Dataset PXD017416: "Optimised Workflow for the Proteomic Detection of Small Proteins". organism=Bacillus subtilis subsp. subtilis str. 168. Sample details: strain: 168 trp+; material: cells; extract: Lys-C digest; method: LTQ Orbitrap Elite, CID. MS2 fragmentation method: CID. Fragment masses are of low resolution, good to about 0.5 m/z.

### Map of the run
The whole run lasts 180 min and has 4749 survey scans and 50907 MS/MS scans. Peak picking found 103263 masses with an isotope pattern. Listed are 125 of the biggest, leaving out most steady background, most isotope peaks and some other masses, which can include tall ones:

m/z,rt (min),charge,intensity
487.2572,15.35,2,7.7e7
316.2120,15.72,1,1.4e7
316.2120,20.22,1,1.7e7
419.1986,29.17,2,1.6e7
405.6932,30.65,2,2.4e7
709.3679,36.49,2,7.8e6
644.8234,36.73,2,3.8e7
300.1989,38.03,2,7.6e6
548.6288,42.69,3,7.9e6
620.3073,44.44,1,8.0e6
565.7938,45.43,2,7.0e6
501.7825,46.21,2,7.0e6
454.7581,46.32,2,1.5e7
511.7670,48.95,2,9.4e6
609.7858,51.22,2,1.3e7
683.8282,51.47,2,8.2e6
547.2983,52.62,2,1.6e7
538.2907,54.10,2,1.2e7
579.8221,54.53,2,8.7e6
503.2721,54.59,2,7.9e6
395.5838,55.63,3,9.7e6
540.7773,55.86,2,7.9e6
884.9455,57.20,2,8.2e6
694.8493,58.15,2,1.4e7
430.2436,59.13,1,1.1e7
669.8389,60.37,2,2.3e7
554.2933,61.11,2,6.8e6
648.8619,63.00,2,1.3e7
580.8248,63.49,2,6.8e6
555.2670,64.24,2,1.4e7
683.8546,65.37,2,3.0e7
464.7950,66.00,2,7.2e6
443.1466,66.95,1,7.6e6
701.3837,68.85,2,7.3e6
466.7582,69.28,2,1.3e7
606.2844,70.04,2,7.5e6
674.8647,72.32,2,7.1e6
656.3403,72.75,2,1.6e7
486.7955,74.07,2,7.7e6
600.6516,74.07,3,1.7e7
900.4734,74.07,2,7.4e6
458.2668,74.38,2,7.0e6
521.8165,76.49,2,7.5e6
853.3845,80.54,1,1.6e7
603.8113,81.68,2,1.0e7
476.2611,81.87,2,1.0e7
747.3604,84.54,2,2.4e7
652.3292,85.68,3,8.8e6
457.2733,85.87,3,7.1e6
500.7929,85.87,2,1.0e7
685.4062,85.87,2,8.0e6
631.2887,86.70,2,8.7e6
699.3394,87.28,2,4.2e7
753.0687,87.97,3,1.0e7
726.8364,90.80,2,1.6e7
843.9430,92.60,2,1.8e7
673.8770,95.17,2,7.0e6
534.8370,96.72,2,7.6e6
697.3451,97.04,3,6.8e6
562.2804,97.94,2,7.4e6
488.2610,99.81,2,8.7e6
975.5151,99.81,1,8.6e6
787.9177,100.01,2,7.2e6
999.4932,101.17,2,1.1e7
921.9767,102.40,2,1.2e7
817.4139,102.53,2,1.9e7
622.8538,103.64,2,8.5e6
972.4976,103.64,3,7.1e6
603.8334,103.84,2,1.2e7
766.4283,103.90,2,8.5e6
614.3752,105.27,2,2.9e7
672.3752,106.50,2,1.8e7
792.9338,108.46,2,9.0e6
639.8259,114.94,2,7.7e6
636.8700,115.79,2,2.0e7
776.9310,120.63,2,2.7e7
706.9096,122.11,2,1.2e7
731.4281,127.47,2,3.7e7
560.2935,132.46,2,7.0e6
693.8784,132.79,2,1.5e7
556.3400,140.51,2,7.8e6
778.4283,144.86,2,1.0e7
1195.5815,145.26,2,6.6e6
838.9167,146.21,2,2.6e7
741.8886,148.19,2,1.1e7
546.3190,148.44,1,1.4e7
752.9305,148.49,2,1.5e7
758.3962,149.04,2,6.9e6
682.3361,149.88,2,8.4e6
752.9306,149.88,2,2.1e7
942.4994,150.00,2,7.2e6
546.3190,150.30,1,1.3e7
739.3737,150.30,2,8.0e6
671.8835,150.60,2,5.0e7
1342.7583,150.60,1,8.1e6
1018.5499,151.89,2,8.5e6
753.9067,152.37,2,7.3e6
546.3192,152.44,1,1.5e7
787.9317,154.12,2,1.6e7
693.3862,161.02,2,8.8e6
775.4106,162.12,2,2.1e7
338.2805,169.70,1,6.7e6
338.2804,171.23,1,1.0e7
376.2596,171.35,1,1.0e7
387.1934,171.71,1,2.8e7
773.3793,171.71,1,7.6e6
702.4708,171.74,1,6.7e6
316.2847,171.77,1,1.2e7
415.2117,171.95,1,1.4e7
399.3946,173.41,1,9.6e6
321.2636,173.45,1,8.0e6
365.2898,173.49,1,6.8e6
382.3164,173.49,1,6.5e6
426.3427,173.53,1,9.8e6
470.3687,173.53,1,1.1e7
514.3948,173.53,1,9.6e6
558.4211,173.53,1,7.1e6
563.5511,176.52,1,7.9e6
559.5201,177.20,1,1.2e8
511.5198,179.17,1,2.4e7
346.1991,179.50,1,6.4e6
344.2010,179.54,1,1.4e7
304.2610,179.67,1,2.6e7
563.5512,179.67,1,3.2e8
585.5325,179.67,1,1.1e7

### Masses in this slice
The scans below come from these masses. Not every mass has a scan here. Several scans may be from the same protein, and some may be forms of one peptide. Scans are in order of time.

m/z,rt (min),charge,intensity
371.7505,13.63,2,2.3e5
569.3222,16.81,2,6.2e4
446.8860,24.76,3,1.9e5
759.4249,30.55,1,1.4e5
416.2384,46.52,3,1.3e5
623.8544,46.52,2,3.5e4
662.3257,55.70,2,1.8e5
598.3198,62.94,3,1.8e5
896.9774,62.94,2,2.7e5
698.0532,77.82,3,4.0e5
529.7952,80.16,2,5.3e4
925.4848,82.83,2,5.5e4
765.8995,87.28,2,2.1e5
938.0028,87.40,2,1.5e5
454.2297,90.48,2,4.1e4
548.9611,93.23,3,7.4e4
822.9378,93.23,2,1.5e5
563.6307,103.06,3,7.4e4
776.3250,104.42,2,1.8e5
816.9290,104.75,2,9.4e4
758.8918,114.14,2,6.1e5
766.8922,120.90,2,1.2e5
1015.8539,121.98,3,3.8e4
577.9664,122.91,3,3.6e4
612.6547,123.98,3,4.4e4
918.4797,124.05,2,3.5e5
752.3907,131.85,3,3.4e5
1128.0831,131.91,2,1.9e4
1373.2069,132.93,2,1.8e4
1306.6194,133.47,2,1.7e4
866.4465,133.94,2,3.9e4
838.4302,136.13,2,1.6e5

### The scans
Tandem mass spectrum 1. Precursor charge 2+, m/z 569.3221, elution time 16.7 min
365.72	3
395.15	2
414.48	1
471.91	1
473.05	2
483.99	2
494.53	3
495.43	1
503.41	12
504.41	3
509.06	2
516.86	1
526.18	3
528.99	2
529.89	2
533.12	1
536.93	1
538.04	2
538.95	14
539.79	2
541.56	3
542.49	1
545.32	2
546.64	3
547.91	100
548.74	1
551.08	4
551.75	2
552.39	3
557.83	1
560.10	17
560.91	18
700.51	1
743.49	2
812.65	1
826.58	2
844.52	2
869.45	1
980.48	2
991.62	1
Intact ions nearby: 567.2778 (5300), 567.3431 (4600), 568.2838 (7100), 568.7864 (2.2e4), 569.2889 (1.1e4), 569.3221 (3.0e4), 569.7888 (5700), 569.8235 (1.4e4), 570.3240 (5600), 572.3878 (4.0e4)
Annotation: 494.53 [y4], 495.43 [y4 isotope], 560.10 [prec-H2O++], 743.49 [b7], 844.52 [b8]
Top hit: RSAGTK[Carbamyl]VTFK (confidence 0.65)
From: Aspartate-semialdehyde dehydrogenase (asd, Q04797), if the peptide is right

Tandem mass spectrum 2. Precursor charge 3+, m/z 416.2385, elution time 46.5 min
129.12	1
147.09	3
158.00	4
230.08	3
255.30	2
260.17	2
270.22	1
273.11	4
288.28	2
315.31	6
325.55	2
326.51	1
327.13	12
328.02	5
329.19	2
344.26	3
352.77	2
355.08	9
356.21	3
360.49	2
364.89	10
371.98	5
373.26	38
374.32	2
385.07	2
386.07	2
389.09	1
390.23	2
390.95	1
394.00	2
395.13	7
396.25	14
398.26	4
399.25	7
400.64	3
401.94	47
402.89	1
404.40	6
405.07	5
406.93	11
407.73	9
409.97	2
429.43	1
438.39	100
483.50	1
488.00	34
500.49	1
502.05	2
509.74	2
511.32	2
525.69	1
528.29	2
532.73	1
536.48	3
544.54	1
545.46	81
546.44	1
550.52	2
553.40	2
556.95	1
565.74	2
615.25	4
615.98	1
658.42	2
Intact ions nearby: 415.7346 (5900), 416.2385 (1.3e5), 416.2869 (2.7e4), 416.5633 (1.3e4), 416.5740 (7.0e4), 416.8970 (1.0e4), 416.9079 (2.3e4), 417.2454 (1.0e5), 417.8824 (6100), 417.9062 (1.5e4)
Annotation: 147.09 [y1], 158.00 [b1], 273.11 [b2], 315.31 [y5++], 355.08 [b3-NH3], 356.21 [b3-NH3 isotope], 364.89 [y6++], 371.98 [b3], 398.26 [y3-H2O], 399.25 [y3-NH3], 438.39 [y7++], 488.00 [y8++], 545.46 [y9++]
Top hit: [Carbamyl]-NDVFVGRIRK (confidence 0.85)
From: Aspartate-semialdehyde dehydrogenase (asd, Q04797)

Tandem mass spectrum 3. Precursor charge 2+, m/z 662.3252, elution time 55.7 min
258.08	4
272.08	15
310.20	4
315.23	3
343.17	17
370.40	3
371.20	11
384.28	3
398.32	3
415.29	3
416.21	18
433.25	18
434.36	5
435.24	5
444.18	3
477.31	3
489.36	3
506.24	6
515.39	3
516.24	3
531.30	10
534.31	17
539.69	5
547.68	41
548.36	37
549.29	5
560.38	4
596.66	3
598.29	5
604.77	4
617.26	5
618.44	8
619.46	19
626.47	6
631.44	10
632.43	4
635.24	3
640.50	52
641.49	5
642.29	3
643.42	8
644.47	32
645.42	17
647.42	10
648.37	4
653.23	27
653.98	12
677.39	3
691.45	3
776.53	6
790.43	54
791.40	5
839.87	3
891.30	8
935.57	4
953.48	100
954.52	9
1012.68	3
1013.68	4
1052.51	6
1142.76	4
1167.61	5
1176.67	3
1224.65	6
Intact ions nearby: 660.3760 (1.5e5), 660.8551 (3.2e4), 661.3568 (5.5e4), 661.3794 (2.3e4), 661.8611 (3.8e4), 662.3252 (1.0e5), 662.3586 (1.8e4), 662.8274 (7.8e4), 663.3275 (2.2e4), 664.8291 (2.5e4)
Annotation: 272.08 [b3], 343.17 [a4], 371.20 [b4], 415.29 [y5-H2O], 416.21 [y5-NH3], 433.25 [y5], 434.36 [y5 isotope], 477.31 [y9++], 506.24 [a5], 531.30 [y6-NH3], 534.31 [b5], 548.36 [y6], 549.29 [y6 isotope], 643.42 [y7-H2O], 653.23 [prec-H2O++], 776.53 [b7], 790.43 [y8], 791.40 [y8 isotope], 891.30 [b8], 935.57 [y9-H2O], 953.48 [y9], 954.52 [y9 isotope], 1052.51 [y10], 1167.61 [y11], 1224.65 [y12]
Top hit: VGDVYEIDGGTAK (confidence 0.99)
From: SPbeta prophage-derived uncharacterized lipoprotein YonS (yonS, O31942)

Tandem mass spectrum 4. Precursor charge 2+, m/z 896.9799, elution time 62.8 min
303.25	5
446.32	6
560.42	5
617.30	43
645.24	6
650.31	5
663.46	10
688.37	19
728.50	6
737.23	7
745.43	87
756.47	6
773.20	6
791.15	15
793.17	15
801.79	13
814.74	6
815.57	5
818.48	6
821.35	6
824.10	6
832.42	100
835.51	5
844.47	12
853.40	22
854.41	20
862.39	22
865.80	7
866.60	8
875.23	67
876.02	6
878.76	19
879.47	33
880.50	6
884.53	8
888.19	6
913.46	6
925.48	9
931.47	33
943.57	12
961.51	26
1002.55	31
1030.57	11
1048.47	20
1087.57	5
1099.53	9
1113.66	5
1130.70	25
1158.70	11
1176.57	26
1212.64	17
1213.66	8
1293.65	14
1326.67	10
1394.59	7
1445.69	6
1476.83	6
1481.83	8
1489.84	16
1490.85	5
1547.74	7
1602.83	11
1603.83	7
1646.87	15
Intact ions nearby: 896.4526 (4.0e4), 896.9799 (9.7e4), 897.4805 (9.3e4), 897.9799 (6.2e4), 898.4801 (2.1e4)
Annotation: 446.32 [y4], 560.42 [y5], 617.30 [y6], 645.24 [b6-H2O], 663.46 [b6], 688.37 [y7], 745.43 [y8], 791.15 [y16++], 832.42 [y9], 844.47 [b8-H2O], 862.39 [b8], 888.19 [prec-H2O++], 913.46 [y10-H2O], 931.47 [y10], 943.57 [b9-H2O], 961.51 [b9], 1002.55 [y11], 1030.57 [b10-H2O], 1048.47 [b10], 1087.57 [b11-H2O], 1113.66 [y12-NH3], 1130.70 [y12], 1158.70 [b12-H2O], 1176.57 [b12], 1293.65 [y13], 1394.59 [y14], 1476.83 [b15], 1481.83 [y15], 1547.74 [b16], 1646.87 [b17]
Top hit: VIVSTYQAVSGAGNEAVK (confidence 0.99)
From: Aspartate-semialdehyde dehydrogenase (asd, Q04797)

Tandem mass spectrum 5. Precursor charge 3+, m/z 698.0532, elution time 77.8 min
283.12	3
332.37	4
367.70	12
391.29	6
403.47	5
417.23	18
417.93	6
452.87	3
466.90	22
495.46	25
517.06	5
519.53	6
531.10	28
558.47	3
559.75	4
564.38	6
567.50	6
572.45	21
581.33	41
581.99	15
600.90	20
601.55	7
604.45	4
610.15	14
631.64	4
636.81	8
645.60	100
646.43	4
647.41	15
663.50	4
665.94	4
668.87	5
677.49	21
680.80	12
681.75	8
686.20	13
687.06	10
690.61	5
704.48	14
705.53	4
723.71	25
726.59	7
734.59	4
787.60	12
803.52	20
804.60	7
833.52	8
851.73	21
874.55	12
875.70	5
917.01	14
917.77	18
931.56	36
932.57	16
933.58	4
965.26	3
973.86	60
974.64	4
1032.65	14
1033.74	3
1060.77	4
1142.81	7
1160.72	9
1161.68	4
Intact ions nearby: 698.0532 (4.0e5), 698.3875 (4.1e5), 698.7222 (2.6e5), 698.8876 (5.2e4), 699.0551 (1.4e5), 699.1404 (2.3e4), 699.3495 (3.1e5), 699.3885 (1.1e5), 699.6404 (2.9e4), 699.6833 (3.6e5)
Annotation: 332.37 [b6++], 367.70 [b7++], 391.29 [y3], 417.23 [b8++], 466.90 [b9++], 495.46 [b10++], 517.06 [y10++], 531.10 [b11++], 564.38 [b5], 600.90 [b13-H2O++], 610.15 [b13++], 645.60 [b14++], 647.41 [y5], 663.50 [b6], 704.48 [y6], 705.53 [y6 isotope], 723.71 [b16++], 734.59 [b7], 787.60 [b17++], 803.52 [y7], 804.60 [y7 isotope], 851.73 [b18++], 874.55 [y8], 875.70 [y8 isotope], 917.01 [b19++], 931.56 [y9], 973.86 [b20++], 1032.65 [y10], 1033.74 [y10 isotope], 1060.77 [b11], 1160.72 [y12]
Top hit: [Carbamyl]-GRGLHVAVVGATGAVGQQMLK (confidence 0.80)
From: Aspartate-semialdehyde dehydrogenase (asd, Q04797), if the peptide is right

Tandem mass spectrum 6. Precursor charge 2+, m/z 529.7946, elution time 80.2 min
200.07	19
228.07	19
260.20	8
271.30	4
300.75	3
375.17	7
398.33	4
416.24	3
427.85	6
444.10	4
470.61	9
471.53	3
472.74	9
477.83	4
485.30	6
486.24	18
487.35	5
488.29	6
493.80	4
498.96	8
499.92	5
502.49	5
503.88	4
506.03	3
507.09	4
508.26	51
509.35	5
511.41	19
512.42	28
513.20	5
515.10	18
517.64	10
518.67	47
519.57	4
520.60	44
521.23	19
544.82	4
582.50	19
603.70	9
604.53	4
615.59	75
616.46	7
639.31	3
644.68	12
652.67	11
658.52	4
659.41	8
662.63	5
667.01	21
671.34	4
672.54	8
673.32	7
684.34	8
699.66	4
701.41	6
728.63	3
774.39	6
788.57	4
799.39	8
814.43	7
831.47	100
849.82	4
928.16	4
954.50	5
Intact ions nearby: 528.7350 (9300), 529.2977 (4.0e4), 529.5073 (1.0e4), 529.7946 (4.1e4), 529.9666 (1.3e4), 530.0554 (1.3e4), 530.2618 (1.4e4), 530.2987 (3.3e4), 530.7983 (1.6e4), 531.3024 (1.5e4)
Annotation: 200.07 [a2], 228.07 [b2], 260.20 [y2], 375.17 [y3], 416.24 [y7++], 472.74 [y8++], 488.29 [y4], 520.60 [prec-H2O++], 659.41 [y5], 684.34 [b6], 774.39 [y6], 799.39 [b7], 814.43 [y7-NH3], 831.47 [y7]
Top hit: NLGDK[Carbamyl]LDLK (confidence 0.85)
From: SPbeta prophage-derived uncharacterized lipoprotein YonS (yonS, O31942)

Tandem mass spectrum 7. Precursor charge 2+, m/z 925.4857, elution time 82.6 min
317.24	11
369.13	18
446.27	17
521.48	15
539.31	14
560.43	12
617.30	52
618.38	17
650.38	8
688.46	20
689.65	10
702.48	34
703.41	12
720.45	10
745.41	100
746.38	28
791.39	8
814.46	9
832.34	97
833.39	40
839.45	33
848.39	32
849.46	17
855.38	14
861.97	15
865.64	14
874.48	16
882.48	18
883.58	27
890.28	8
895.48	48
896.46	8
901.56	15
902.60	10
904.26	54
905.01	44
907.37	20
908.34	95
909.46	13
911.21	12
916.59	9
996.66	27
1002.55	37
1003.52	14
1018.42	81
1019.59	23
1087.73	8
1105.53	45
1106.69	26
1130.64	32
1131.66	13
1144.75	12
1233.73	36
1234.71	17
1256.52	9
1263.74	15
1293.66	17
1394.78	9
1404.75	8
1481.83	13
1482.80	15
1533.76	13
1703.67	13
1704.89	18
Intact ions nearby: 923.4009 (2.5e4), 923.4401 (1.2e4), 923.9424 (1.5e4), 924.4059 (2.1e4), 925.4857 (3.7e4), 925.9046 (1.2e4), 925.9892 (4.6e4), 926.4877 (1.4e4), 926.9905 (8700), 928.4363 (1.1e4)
Against scan 4, this peptide measures about 57.01 Da heavier. Recurring here: that scan's y8, y9, y11, y12, y13, y14, y15 and y16++. Moved by the same mass: scan 4's b6 to 720.45, b9 to 1018.42, b10 to 1105.53, b12 to 1233.73, b15 to 1533.76.
Annotation: 317.24 [y3], 369.13 [b3], 446.27 [y4], 539.31 [b5-H2O], 560.43 [y5], 617.30 [y6], 618.38 [y6 isotope], 688.46 [y7], 689.65 [y7 isotope], 702.48 [b6-H2O], 703.41 [b6-H2O isotope], 720.45 [b6], 745.41 [y8], 746.38 [y8 isotope], 791.39 [y16++], 814.46 [y9-H2O], 832.34 [y9], 833.39 [y9 isotope], 848.39 [b7], 849.46 [b7 isotope], 901.56 [b8-H2O], 916.59 [prec-H2O++], 1002.55 [y11], 1003.52 [y11 isotope], 1018.42 [b9], 1019.59 [b9 isotope], 1105.53 [b10], 1106.69 [b10 isotope], 1130.64 [y12], 1131.66 [y12 isotope], 1233.73 [b12], 1234.71 [b12 isotope], 1293.66 [y13], 1394.78 [y14], 1404.75 [b14], 1481.83 [y15], 1482.80 [y15 isotope], 1533.76 [b15], 1703.67 [b17]
Top hit: [Carbamidomethyl]-VIVSTYQAVSGAGNEAVK (confidence 0.75)
From: Aspartate-semialdehyde dehydrogenase (asd, Q04797), if the peptide is right

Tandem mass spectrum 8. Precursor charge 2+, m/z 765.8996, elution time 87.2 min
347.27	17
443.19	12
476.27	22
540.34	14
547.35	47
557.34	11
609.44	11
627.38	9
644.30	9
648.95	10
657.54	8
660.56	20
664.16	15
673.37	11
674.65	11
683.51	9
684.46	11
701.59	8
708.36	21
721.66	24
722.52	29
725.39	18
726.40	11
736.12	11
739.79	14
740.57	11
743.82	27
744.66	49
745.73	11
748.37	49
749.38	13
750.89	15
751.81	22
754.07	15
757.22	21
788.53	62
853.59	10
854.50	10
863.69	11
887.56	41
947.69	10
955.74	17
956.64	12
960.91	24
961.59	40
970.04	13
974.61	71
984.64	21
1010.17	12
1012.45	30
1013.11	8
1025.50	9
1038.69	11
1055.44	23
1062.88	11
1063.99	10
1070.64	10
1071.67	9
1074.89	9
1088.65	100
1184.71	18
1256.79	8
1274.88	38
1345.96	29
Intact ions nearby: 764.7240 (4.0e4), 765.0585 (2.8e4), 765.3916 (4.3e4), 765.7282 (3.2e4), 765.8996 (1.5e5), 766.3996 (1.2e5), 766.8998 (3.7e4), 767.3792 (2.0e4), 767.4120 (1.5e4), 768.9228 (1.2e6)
Annotation: 347.27 [y3], 443.19 [b4], 476.27 [y4], 540.34 [b5-NH3], 547.35 [y5], 557.34 [b5], 627.38 [b6-NH3], 644.30 [b6], 660.56 [y6], 725.39 [b7-H2O], 757.22 [prec-H2O++], 788.53 [y7], 853.59 [b8-H2O], 854.50 [b8-NH3], 887.56 [y8], 974.61 [y9], 984.64 [b9], 1055.44 [b10], 1070.64 [y10-H2O], 1071.67 [y10-H2O isotope], 1088.65 [y10], 1184.71 [b11], 1274.88 [y11], 1345.96 [y12]
Top hit: [Carbamidomethyl]-GAAWNSVQIAESLK (confidence 0.50)
From: Aspartate-semialdehyde dehydrogenase (asd, Q04797), if the peptide is right

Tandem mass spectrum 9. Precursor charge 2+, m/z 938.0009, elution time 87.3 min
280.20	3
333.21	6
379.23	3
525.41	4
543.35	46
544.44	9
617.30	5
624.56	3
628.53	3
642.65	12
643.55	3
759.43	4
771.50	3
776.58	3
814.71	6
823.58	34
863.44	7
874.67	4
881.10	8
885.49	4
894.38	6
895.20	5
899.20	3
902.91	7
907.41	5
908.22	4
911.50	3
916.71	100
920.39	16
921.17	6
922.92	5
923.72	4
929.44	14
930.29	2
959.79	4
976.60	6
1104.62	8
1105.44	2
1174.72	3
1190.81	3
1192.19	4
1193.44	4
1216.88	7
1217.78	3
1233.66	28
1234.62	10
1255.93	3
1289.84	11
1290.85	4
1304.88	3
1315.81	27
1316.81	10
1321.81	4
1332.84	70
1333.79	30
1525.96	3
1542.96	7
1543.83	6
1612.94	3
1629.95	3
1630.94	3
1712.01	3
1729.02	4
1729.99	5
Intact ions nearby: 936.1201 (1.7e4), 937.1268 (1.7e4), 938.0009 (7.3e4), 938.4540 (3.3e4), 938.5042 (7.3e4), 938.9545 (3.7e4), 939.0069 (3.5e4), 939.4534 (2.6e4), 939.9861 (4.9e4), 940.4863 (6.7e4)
Annotation: 333.21 [y3], 525.41 [y5-H2O], 543.35 [y5], 544.44 [y5 isotope], 624.56 [y6-H2O], 628.53 [y11++], 642.65 [y6], 643.55 [y6 isotope], 759.43 [b6-NH3], 771.50 [y7], 776.58 [b6], 863.44 [b7], 976.60 [b8], 1104.62 [b9], 1105.44 [b9 isotope], 1233.66 [b10], 1234.62 [b10 isotope], 1255.93 [y11], 1315.81 [b11-NH3], 1316.81 [b11-NH3 isotope], 1332.84 [b11], 1333.79 [b11 isotope], 1525.96 [b13-NH3], 1542.96 [b13], 1543.83 [b13 isotope], 1612.94 [b14-NH3], 1629.95 [b14], 1630.94 [b14 isotope], 1712.01 [b15-NH3], 1729.02 [b15]
Top hit: [Carbamyl]-GVYQERSLQEVPLSVK (confidence 0.85)
From: Chemotaxis protein methyltransferase (cheR, P31105)

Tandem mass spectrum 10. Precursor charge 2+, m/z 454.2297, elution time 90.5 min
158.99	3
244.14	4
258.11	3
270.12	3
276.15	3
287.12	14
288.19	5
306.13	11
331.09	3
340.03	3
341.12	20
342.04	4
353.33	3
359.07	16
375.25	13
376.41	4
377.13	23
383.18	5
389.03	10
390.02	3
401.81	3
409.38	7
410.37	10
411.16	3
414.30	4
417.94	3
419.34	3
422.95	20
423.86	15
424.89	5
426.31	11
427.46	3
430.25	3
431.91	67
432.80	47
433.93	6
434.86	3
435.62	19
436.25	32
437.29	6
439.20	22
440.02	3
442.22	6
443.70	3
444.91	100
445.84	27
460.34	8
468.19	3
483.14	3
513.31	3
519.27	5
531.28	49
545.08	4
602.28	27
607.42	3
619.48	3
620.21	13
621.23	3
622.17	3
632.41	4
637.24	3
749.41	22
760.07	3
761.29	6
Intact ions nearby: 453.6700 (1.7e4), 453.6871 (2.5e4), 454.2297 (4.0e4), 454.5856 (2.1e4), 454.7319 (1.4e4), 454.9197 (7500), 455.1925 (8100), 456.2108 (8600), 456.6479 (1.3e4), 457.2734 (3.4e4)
Annotation: 158.99 [b1], 258.11 [y2-H2O], 276.15 [y2], 306.13 [b2], 359.07 [b3-H2O], 375.25 [y7++], 377.13 [b3], 430.25 [b4-H2O], 442.22 [y4-H2O], 444.91 [prec-H2O++], 460.34 [y4], 513.31 [y5-H2O], 519.27 [b5], 531.28 [y5], 602.28 [y6], 632.41 [b6], 749.41 [y7], 761.29 [b7]
Top hit: [Carbamyl]-DFAAALEK (confidence 0.85)
From: Chemotaxis protein methyltransferase (cheR, P31105)

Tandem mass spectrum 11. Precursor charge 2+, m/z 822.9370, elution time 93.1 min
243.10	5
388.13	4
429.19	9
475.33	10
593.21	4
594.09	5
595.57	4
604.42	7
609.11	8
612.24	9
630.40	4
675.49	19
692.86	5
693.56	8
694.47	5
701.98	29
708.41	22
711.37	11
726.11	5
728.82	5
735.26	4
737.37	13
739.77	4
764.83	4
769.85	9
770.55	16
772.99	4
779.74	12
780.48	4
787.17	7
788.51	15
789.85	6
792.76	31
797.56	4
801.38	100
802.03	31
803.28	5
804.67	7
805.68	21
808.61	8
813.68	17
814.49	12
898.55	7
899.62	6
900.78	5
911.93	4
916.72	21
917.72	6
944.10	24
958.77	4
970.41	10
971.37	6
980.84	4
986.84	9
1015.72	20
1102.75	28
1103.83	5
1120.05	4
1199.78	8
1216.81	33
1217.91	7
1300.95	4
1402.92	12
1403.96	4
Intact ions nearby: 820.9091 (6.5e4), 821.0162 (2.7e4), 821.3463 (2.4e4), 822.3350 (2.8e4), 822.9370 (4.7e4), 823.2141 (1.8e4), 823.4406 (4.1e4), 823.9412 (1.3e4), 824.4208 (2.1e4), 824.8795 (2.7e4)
Annotation: 243.10 [b3], 429.19 [b4], 475.33 [y4], 604.42 [y5], 609.11 [y11++], 612.24 [b6-H2O], 630.40 [b6], 675.49 [y6], 701.98 [y12++], 711.37 [b7-H2O], 737.37 [y13++], 770.55 [y7-H2O], 772.99 [y14++], 788.51 [y7], 898.55 [y8-H2O], 916.72 [y8], 917.72 [y8 isotope], 970.41 [b9], 971.37 [b9 isotope], 1015.72 [y9], 1102.75 [y10], 1103.83 [y10 isotope], 1199.78 [y11-NH3], 1216.81 [y11], 1217.91 [y11 isotope], 1402.92 [y12], 1403.96 [y12 isotope]
Top hit: [Carbamyl]-GAAWNSVQIAESLKK (confidence 0.85)
From: Aspartate-semialdehyde dehydrogenase (asd, Q04797)

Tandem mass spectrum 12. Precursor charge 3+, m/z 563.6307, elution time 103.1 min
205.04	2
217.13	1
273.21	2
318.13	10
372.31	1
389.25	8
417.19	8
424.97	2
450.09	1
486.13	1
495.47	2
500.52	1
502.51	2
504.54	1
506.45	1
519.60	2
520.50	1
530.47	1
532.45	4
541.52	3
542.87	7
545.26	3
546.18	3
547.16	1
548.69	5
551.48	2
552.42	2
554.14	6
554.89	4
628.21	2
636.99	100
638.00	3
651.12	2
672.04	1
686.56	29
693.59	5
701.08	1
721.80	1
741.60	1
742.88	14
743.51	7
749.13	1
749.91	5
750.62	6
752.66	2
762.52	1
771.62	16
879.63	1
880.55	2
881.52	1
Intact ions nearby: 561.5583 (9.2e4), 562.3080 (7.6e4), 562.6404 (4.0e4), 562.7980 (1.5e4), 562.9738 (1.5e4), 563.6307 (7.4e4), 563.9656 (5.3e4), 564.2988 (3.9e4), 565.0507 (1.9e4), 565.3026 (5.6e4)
Annotation: 205.04 [b2], 318.13 [b3], 389.25 [a4], 417.19 [b4], 636.99 [y10++], 686.56 [y11++], 742.88 [y12++], 771.62 [y13++]
Top hit: FGLVPADTFFYQKR (confidence 0.95)
From: Chemotaxis protein methyltransferase (cheR, P31105)

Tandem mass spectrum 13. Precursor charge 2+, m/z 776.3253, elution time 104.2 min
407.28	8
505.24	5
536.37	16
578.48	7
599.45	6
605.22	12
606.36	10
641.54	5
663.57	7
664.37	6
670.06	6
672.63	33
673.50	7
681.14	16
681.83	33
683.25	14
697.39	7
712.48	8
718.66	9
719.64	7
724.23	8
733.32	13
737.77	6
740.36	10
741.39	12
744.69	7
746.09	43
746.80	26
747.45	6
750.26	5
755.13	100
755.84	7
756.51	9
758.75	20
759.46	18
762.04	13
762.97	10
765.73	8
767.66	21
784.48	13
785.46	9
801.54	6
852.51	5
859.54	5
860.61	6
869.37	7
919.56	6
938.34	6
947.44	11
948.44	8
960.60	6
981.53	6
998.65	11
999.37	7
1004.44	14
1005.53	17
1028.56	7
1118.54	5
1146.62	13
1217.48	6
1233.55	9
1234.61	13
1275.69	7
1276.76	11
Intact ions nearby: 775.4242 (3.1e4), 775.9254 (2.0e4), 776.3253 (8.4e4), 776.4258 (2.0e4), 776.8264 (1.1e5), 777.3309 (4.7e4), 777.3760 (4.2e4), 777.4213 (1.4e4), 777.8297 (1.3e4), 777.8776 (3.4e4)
Annotation: 407.28 [y3], 536.37 [y4], 605.22 [b5], 683.25 [y5], 750.26 [b6-H2O], 767.66 [prec-H2O++], 784.48 [y6], 869.37 [b7], 947.44 [y7], 948.44 [y7 isotope], 999.37 [b8-NH3], 1004.44 [y8], 1118.54 [y9], 1233.55 [y10]
Top hit: [Carbamyl]-FQDNGYTFEEMK (confidence 0.90)
From: Aspartate-semialdehyde dehydrogenase (asd, Q04797)

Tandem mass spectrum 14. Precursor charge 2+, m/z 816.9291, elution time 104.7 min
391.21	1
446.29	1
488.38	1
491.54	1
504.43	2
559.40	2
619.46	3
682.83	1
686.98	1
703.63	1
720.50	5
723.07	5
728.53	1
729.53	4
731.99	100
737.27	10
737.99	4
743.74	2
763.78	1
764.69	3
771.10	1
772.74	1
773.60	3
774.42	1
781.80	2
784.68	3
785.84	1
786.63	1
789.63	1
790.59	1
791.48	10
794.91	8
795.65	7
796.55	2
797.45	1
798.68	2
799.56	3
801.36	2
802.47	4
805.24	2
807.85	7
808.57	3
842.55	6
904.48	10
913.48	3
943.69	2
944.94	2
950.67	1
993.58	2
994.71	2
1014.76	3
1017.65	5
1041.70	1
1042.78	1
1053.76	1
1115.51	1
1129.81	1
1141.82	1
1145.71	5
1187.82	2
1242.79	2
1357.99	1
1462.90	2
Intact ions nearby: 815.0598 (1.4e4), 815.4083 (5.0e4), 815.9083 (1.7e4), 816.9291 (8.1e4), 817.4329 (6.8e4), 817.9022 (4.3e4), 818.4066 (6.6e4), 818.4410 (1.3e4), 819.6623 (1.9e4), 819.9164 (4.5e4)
Annotation: 619.46 [y5], 720.50 [y6], 723.07 [y13-H2O++], 729.53 [b7], 731.99 [y13++], 773.60 [y7-H2O], 791.48 [y7], 842.55 [b8], 904.48 [y8], 913.48 [b9], 1014.76 [b10], 1017.65 [y9], 1145.71 [y10], 1462.90 [y13]
Top hit: GLPGYQILATDIDEK (confidence 0.99)
From: Chemotaxis protein methyltransferase (cheR, P31105)

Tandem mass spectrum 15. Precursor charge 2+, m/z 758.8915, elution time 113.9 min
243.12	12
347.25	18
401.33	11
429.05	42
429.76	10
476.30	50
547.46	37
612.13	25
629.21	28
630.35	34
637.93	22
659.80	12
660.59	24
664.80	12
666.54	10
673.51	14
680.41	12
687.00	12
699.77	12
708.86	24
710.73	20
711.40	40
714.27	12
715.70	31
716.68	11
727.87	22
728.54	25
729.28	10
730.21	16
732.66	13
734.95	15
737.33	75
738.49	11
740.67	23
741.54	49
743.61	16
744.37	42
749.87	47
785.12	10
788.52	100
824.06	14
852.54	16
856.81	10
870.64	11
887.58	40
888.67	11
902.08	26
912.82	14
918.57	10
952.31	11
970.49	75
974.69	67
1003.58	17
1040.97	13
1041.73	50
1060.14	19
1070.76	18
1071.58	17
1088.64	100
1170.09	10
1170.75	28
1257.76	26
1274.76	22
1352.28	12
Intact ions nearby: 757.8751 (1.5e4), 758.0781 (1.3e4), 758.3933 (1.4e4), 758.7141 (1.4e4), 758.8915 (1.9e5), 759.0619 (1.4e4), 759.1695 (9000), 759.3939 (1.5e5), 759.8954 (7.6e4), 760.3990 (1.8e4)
Compared with scan 11, the neutral mass is about 128.09 Da lighter. Shared peaks include that scan's b3, b4, b6 and b9. Shifted by that mass: that scan's y4 to 347.25 (y3 here), y5 to 476.30 (y4 here), y6 to 547.46 (y5 here), y7 to 660.59 (y6 here), y8 to 788.52 (y7 here).
Annotation: 243.12 [b3], 347.25 [y3], 401.33 [a4], 429.05 [b4], 476.30 [y4], 547.46 [y5], 630.35 [b6], 637.93 [y11++], 660.59 [y6], 673.51 [y12++], 708.86 [y13++], 711.40 [b7-H2O], 729.28 [b7], 749.87 [prec-H2O++], 788.52 [y7], 870.64 [y8-NH3], 887.58 [y8], 888.67 [y8 isotope], 970.49 [b9], 974.69 [y9], 1041.73 [b10], 1070.76 [y10-H2O], 1088.64 [y10], 1170.75 [b11], 1257.76 [b12], 1274.76 [y11]
Top hit: [Carbamyl]-GAAWNSVQIAESLK (confidence 0.90)
From: Aspartate-semialdehyde dehydrogenase (asd, Q04797)

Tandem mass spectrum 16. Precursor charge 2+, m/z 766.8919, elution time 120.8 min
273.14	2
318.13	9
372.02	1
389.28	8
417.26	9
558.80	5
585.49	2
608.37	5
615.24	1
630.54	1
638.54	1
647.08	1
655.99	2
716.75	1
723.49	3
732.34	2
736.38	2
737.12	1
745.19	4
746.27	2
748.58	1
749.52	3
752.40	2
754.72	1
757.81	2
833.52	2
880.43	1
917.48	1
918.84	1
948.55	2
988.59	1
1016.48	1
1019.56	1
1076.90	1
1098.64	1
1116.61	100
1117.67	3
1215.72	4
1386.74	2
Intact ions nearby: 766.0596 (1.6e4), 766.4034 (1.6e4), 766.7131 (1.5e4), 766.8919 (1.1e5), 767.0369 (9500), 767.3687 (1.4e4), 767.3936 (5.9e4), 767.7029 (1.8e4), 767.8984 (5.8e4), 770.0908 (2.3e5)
Compared with scan 12, the neutral mass is about 156.10 Da lighter. Shared peaks include scan 12's b3 and b4. Moved by the same mass, divided by the ion's charge: scan 12's y10++ to 558.80 (y9++ here), y11++ to 608.37 (y10++ here).
Annotation: 318.13 [b3], 389.28 [a4], 417.26 [b4], 558.80 [y9++], 608.37 [y10++], 833.52 [y6], 1116.61 [y9], 1117.67 [y9 isotope], 1215.72 [y10], 1386.74 [b12]
Top hit: FGLVPADTFFYQK (confidence 0.99)
From: Chemotaxis protein methyltransferase (cheR, P31105)

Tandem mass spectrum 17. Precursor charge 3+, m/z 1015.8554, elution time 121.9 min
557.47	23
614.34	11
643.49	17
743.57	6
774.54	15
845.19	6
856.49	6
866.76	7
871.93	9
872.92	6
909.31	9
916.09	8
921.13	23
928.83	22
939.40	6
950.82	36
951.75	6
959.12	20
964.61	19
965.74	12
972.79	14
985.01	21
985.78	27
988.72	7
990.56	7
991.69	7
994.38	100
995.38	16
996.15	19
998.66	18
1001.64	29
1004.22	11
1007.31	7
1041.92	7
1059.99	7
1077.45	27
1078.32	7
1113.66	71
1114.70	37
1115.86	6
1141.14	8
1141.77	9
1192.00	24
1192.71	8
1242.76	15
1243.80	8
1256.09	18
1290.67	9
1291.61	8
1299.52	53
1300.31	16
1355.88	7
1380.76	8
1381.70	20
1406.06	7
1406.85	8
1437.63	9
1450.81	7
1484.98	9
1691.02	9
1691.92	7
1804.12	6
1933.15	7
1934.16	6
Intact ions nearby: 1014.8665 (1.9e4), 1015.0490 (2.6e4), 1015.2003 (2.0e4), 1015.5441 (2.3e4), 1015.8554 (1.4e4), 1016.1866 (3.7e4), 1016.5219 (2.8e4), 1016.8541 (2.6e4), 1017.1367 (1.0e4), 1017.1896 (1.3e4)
Annotation: 557.47 [y10++], 643.49 [y6], 774.54 [y7], 866.76 [y23+++], 871.93 [y15++], 921.13 [y24+++], 928.83 [y16++], 964.61 [b8], 965.74 [b8 isotope], 985.01 [y17++], 998.66 [y9-H2O], 1041.92 [y18++], 1077.45 [y19++], 1113.66 [y10], 1114.70 [y10 isotope], 1141.14 [y20++], 1192.00 [y21++], 1242.76 [y11], 1243.80 [y11 isotope], 1256.09 [y22++], 1299.52 [y23++], 1355.88 [y12], 1380.76 [y24++], 1437.63 [y25++], 1484.98 [y13], 1691.02 [b14], 1691.92 [b14 isotope], 1804.12 [b15], 1933.15 [b16], 1934.16 [b16 isotope]
Top hit: [Carbamyl]-ELYSQTQAILNKEEIEPEIMPVKGDK (confidence 0.85)
From: Aspartate-semialdehyde dehydrogenase (asd, Q04797)

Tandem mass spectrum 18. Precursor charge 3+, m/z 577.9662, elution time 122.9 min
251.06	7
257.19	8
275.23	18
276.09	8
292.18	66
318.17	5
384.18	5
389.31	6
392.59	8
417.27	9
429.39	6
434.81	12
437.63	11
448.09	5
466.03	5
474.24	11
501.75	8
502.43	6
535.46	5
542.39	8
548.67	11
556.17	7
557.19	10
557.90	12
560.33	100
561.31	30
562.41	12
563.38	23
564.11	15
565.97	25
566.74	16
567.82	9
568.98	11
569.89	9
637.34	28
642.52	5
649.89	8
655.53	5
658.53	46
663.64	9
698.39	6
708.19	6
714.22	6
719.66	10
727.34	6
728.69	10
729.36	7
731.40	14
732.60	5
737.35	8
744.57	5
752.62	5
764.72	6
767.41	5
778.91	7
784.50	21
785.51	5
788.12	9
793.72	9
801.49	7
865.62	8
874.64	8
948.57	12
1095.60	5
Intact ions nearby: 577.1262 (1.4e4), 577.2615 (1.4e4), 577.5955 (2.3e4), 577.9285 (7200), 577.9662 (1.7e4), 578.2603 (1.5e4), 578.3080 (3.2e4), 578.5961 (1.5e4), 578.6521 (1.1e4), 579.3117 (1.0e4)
Compared with scan 12, this peptide measures about 43.01 Da heavier. The peaks in common include that scan's b3 and b4. Moved by the same mass, divided by the ion's charge: scan 12's y10++ to 658.53, y11++ to 708.19, y12++ to 764.72.
Annotation: 318.17 [b3], 417.27 [b4], 474.24 [y3], 548.67 [b10++], 637.34 [y4], 658.53 [y10++], 708.19 [y11++], 764.72 [y12++], 767.41 [y5-NH3], 784.50 [y5], 785.51 [y5 isotope], 801.49 [b8], 948.57 [b9], 1095.60 [b10]
Top hit: FGLVPADTFFYQK[Carbamyl]R (confidence 0.90)
From: Chemotaxis protein methyltransferase (cheR, P31105)

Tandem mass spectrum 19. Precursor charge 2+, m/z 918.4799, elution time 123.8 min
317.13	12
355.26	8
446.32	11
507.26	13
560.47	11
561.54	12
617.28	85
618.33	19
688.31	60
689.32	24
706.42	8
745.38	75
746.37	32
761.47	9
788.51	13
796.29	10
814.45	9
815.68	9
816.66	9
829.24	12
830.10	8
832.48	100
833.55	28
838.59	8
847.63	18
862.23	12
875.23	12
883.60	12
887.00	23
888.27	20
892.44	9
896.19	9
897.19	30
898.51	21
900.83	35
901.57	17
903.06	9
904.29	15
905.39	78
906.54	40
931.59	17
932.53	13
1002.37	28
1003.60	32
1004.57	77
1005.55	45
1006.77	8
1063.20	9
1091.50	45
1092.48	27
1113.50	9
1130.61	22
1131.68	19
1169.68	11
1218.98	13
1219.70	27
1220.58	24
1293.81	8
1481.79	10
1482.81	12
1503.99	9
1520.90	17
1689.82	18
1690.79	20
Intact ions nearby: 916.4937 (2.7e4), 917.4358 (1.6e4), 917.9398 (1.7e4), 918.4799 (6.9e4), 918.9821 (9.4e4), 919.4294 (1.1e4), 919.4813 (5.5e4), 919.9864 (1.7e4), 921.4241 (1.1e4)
Relative to scan 4, the neutral mass is about 43.00 Da heavier. Recurring here: scan 4's y7, y8, y9, y10, y11, y12, y13 and y15. Moved by the same mass: scan 4's b6 to 706.42, b8 to 905.39, b9 to 1004.57, b10 to 1091.50, b12 to 1219.70.
Annotation: 317.13 [y3], 355.26 [b3], 446.32 [y4], 560.47 [y5], 617.28 [y6], 618.33 [y6 isotope], 688.31 [y7], 689.32 [y7 isotope], 706.42 [b6], 745.38 [y8], 746.37 [y8 isotope], 814.45 [y9-H2O], 832.48 [y9], 833.55 [y9 isotope], 847.63 [y17++], 888.27 [b8-NH3], 905.39 [b8], 906.54 [b8 isotope], 931.59 [y10], 932.53 [y10 isotope], 1002.37 [y11], 1004.57 [b9], 1005.55 [b9 isotope], 1091.50 [b10], 1092.48 [b10 isotope], 1113.50 [y12-NH3], 1130.61 [y12], 1131.68 [y12 isotope], 1219.70 [b12], 1220.58 [b12 isotope], 1293.81 [y13], 1481.79 [y15], 1482.81 [y15 isotope], 1689.82 [b17], 1690.79 [b17 isotope]
Top hit: [Carbamyl]-VIVSTYQAVSGAGNEAVK (confidence 0.90)
From: Aspartate-semialdehyde dehydrogenase (asd, Q04797)

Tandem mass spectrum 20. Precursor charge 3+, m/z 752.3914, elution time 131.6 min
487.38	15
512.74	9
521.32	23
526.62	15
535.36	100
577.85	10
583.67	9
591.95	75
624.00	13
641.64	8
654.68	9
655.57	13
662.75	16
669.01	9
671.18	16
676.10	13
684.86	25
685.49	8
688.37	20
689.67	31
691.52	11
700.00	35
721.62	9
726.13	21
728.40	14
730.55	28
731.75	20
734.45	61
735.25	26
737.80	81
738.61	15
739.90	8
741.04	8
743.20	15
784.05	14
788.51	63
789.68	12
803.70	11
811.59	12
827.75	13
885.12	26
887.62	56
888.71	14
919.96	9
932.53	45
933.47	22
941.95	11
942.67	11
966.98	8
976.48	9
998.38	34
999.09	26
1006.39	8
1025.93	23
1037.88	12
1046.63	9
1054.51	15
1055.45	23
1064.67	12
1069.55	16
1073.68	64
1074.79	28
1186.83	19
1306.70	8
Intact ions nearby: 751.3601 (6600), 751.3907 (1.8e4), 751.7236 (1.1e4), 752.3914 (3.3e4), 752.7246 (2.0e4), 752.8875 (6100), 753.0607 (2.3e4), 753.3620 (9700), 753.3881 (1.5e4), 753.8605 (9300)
Annotation: 487.38 [y4], 535.36 [b9++], 591.95 [b10++], 662.75 [y11++], 676.10 [b11-H2O++], 684.86 [b11++], 689.67 [y6], 700.00 [y18+++], 728.40 [b6], 734.45 [b12++], 784.05 [b13++], 788.51 [y7], 789.68 [y7 isotope], 827.75 [b14++], 885.12 [b15++], 887.62 [y8], 888.71 [y8 isotope], 932.53 [b8], 933.47 [b8 isotope], 941.95 [b16++], 998.38 [b17++], 1055.45 [b18++], 1069.55 [b9], 1073.68 [y9], 1074.79 [y9 isotope], 1186.83 [y10]
Top hit: [Carbamyl]-DLDRANGFHLWVVSDNLLK (confidence 0.65)
From: Aspartate-semialdehyde dehydrogenase (asd, Q04797), if the peptide is right

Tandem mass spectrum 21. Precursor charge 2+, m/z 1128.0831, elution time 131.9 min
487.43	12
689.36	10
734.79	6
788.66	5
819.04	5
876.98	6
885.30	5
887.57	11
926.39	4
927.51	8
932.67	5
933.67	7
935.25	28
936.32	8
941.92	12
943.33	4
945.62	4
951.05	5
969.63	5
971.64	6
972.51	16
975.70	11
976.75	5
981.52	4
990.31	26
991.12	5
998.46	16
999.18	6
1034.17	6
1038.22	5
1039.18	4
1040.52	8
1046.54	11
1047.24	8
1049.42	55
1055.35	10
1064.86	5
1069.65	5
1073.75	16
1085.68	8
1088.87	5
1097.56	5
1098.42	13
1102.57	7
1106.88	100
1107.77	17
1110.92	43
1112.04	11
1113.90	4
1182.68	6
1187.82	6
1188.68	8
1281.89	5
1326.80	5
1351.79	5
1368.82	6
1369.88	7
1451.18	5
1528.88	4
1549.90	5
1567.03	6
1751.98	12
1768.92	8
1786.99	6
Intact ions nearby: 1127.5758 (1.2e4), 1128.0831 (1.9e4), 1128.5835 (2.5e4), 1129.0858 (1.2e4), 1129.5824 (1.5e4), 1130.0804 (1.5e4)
Annotation: 487.43 [y4], 689.36 [y6], 788.66 [y7], 887.57 [y8], 935.25 [y16++], 941.92 [b16++], 998.46 [b17++], 1049.42 [y18++], 1055.35 [b18++], 1069.65 [b9], 1073.75 [y9], 1182.68 [b10], 1351.79 [b11-NH3], 1368.82 [b11], 1549.90 [b13-NH3], 1751.98 [b15-NH3], 1768.92 [b15]
Top hit: [Carbamyl]-DLDRANGFHLWVVSDNLLK (confidence 0.70)
From: Aspartate-semialdehyde dehydrogenase (asd, Q04797), if the peptide is right

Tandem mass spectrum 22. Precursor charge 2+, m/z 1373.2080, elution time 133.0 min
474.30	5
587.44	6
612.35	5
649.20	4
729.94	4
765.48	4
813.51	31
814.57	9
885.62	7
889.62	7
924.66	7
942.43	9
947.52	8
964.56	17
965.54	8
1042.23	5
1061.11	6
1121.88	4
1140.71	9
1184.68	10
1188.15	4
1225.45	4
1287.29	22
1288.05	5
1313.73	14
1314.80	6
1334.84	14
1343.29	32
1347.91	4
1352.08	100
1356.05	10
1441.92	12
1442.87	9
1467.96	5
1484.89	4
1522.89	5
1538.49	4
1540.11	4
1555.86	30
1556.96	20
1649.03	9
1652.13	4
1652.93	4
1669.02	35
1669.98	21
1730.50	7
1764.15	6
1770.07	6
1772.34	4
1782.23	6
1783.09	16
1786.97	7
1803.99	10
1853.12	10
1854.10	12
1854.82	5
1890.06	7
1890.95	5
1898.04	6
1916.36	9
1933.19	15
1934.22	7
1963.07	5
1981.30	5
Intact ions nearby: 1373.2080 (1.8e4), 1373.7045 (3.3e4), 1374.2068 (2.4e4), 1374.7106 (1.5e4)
Against scan 17, this peptide measures about 300.14 Da lighter. The peaks in common include scan 17's b8, b15 and b16. Moved by the same mass, divided by the ion's charge: that scan's y7 to 474.30 (y4 here), y10 to 813.51 (y7 here), y11 to 942.43 (y8 here), y13 to 1184.68 (y10 here), y25++ to 1287.29 (y22++ here).
Annotation: 474.30 [y4], 587.44 [y5], 765.48 [b6], 813.51 [y7], 814.57 [y7 isotope], 924.66 [y8-H2O], 942.43 [y8], 947.52 [b8-NH3], 964.56 [b8], 965.54 [b8 isotope], 1184.68 [y10], 1287.29 [y22++], 1313.73 [y11], 1314.80 [y11 isotope], 1441.92 [y12], 1442.87 [y12 isotope], 1555.86 [y13], 1556.96 [y13 isotope], 1669.02 [y14], 1669.98 [y14 isotope], 1764.15 [y15-H2O], 1786.97 [b15-NH3], 1803.99 [b15], 1853.12 [y16], 1854.10 [y16 isotope], 1933.19 [b16], 1934.22 [b16 isotope], 1963.07 [y17-H2O]
Top hit: [Carbamyl]-ELYSQTQAILNKEEIEPEIMPVK (confidence 0.85)
From: Aspartate-semialdehyde dehydrogenase (asd, Q04797)

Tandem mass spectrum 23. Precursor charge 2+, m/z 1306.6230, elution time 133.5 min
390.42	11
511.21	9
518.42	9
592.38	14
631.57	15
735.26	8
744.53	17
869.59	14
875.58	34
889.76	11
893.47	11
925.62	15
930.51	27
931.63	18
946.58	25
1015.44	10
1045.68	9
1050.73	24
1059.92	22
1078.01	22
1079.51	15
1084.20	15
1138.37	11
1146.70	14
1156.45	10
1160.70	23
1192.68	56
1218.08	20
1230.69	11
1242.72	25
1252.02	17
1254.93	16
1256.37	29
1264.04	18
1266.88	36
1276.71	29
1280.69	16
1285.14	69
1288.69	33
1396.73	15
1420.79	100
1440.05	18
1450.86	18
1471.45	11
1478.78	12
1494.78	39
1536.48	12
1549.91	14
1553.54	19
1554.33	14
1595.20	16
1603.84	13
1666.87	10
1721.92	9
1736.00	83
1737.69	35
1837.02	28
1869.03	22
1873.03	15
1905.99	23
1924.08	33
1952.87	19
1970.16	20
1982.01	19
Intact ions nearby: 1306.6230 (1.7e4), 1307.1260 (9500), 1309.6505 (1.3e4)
Annotation: 518.42 [y4], 631.57 [y5], 744.53 [y6], 875.58 [y7], 946.58 [y8], 1045.68 [b10-H2O], 1160.70 [y10], 1192.68 [b11], 1420.79 [y12], 1549.91 [y13], 1666.87 [b15], 1736.00 [y15], 1737.69 [b16], 1837.02 [y16], 1869.03 [b17], 1905.99 [y17-H2O], 1924.08 [y17], 1982.01 [b18]
Top hit: IWSAAC[Carbamidomethyl]STGEEPYTLAMLLDQQK (confidence 0.99)
From: Chemotaxis protein methyltransferase (cheR, P31105)

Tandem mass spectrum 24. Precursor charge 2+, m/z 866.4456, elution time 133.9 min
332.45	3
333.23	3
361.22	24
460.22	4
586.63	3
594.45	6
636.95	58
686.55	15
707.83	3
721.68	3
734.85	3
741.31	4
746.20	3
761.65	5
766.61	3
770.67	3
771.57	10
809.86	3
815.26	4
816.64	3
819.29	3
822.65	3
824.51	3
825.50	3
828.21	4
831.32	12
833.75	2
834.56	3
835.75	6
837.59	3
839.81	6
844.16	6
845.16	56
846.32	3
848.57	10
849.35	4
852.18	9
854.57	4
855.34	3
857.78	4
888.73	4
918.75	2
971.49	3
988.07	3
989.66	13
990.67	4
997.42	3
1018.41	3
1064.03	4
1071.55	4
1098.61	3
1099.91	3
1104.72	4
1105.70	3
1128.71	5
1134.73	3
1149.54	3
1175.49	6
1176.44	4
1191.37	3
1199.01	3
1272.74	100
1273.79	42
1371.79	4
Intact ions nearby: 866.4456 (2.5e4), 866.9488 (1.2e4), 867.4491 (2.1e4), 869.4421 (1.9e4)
Against scan 12, this peptide measures about 43.01 Da heavier. The peaks in common include that scan's y10++, y11++ and y13++. Moved by the same mass: scan 12's b3 to 361.22, b4 to 460.22.
Annotation: 333.23 [a3], 361.22 [b3], 460.22 [b4], 594.45 [y4], 636.95 [y10++], 686.55 [y11++], 771.57 [y13++], 888.73 [y6], 989.66 [y7], 990.67 [y7 isotope], 1104.72 [y8], 1105.70 [y8 isotope], 1272.74 [y10], 1273.79 [y10 isotope], 1371.79 [y11]
Top hit: [Carbamyl]-FGLVPADTFFYQKR (confidence 0.90)
From: Chemotaxis protein methyltransferase (cheR, P31105)

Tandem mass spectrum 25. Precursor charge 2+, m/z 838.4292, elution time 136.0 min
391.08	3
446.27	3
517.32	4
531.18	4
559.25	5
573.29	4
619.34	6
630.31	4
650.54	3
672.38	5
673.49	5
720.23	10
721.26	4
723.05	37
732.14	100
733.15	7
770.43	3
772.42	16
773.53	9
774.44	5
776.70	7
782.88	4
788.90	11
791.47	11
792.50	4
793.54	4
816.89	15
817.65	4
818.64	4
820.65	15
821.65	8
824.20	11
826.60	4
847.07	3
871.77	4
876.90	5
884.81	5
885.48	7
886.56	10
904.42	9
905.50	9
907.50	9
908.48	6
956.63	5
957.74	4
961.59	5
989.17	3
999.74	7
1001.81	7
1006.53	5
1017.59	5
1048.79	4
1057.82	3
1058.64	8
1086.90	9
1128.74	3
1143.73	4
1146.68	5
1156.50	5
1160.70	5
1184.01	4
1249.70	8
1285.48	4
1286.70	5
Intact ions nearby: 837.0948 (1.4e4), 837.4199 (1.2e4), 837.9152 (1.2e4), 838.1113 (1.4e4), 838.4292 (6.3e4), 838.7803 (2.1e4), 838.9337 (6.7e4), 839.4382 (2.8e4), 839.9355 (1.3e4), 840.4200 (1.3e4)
Relative to scan 14, the neutral mass is about 43.00 Da heavier. Recurring here: that scan's y5, y6, y7, y8, y9 and y13++. Shifted by that mass: scan 14's b7 to 772.42, b8 to 885.48, b9 to 956.63.
Annotation: 391.08 [y3], 531.18 [b5], 573.29 [y10++], 619.34 [y5], 720.23 [y6], 721.26 [y6 isotope], 723.05 [y13-H2O++], 732.14 [y13++], 772.42 [b7], 773.53 [b7 isotope], 788.90 [y14++], 791.47 [y7], 792.50 [y7 isotope], 885.48 [b8], 886.56 [y8-H2O], 904.42 [y8], 956.63 [b9], 957.74 [b9 isotope], 1017.59 [y9]
Top hit: [Carbamyl]-GLPGYQILATDIDEK (confidence 0.90)
From: Chemotaxis protein methyltransferase (cheR, P31105)

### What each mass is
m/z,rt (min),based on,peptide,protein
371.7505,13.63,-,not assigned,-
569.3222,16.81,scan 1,RSAGTK[Carbamyl]VTFK (uncertain),"asd, if the peptide is right"
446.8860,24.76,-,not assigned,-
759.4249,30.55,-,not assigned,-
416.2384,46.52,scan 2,[Carbamyl]-NDVFVGRIRK,asd
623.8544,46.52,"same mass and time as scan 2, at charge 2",[Carbamyl]-NDVFVGRIRK,asd
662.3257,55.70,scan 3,VGDVYEIDGGTAK,yonS
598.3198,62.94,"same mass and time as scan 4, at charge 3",VIVSTYQAVSGAGNEAVK,asd
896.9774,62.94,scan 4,VIVSTYQAVSGAGNEAVK,asd
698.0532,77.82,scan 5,[Carbamyl]-GRGLHVAVVGATGAVGQQMLK (uncertain),"asd, if the peptide is right"
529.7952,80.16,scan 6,NLGDK[Carbamyl]LDLK,yonS
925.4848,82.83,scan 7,[Carbamidomethyl]-VIVSTYQAVSGAGNEAVK (uncertain),"asd, if the peptide is right"
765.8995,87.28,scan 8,[Carbamidomethyl]-GAAWNSVQIAESLK (uncertain),"asd, if the peptide is right"
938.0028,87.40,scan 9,[Carbamyl]-GVYQERSLQEVPLSVK,cheR
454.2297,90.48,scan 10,[Carbamyl]-DFAAALEK,cheR
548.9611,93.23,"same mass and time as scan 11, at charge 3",[Carbamyl]-GAAWNSVQIAESLKK,asd
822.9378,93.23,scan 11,[Carbamyl]-GAAWNSVQIAESLKK,asd
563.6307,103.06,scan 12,FGLVPADTFFYQKR,cheR
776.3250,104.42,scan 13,[Carbamyl]-FQDNGYTFEEMK,asd
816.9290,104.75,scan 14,GLPGYQILATDIDEK,cheR
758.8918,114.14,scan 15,[Carbamyl]-GAAWNSVQIAESLK,asd
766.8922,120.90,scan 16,FGLVPADTFFYQK,cheR
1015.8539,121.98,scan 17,[Carbamyl]-ELYSQTQAILNKEEIEPEIMPVKGDK,asd
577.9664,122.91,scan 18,FGLVPADTFFYQK[Carbamyl]R,cheR
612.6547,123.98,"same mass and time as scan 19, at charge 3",[Carbamyl]-VIVSTYQAVSGAGNEAVK,asd
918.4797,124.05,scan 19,[Carbamyl]-VIVSTYQAVSGAGNEAVK,asd
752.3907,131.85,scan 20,[Carbamyl]-DLDRANGFHLWVVSDNLLK (uncertain),"asd, if the peptide is right"
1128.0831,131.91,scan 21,[Carbamyl]-DLDRANGFHLWVVSDNLLK (uncertain),"asd, if the peptide is right"
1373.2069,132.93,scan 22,[Carbamyl]-ELYSQTQAILNKEEIEPEIMPVK,asd
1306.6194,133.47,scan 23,IWSAAC[Carbamidomethyl]STGEEPYTLAMLLDQQK,cheR
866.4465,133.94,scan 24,[Carbamyl]-FGLVPADTFFYQKR,cheR
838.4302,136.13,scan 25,[Carbamyl]-GLPGYQILATDIDEK,cheR

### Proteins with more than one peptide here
- Scans 2, 4, 11, 13, 15, 17, 19 and 22: 7 peptides of Aspartate-semialdehyde dehydrogenase (asd, Q04797). These scans cover residues 151-194, 210-221, 299-308 and 328-342 of its 346 residues. Scans 1, 5, 7, 8, 20 and 21 may belong here too.
- Scans 3 and 6: 2 peptides of SPbeta prophage-derived uncharacterized lipoprotein YonS (yonS, O31942). These scans cover residues 57-69 and 190-198 of its 203 residues.
- Scans 9, 10, 12, 14, 16, 18, 23, 24 and 25: 6 peptides of Chemotaxis protein methyltransferase (cheR, P31105). These scans cover residues 45-52, 97-134, 142-157 and 243-256 of its 256 residues.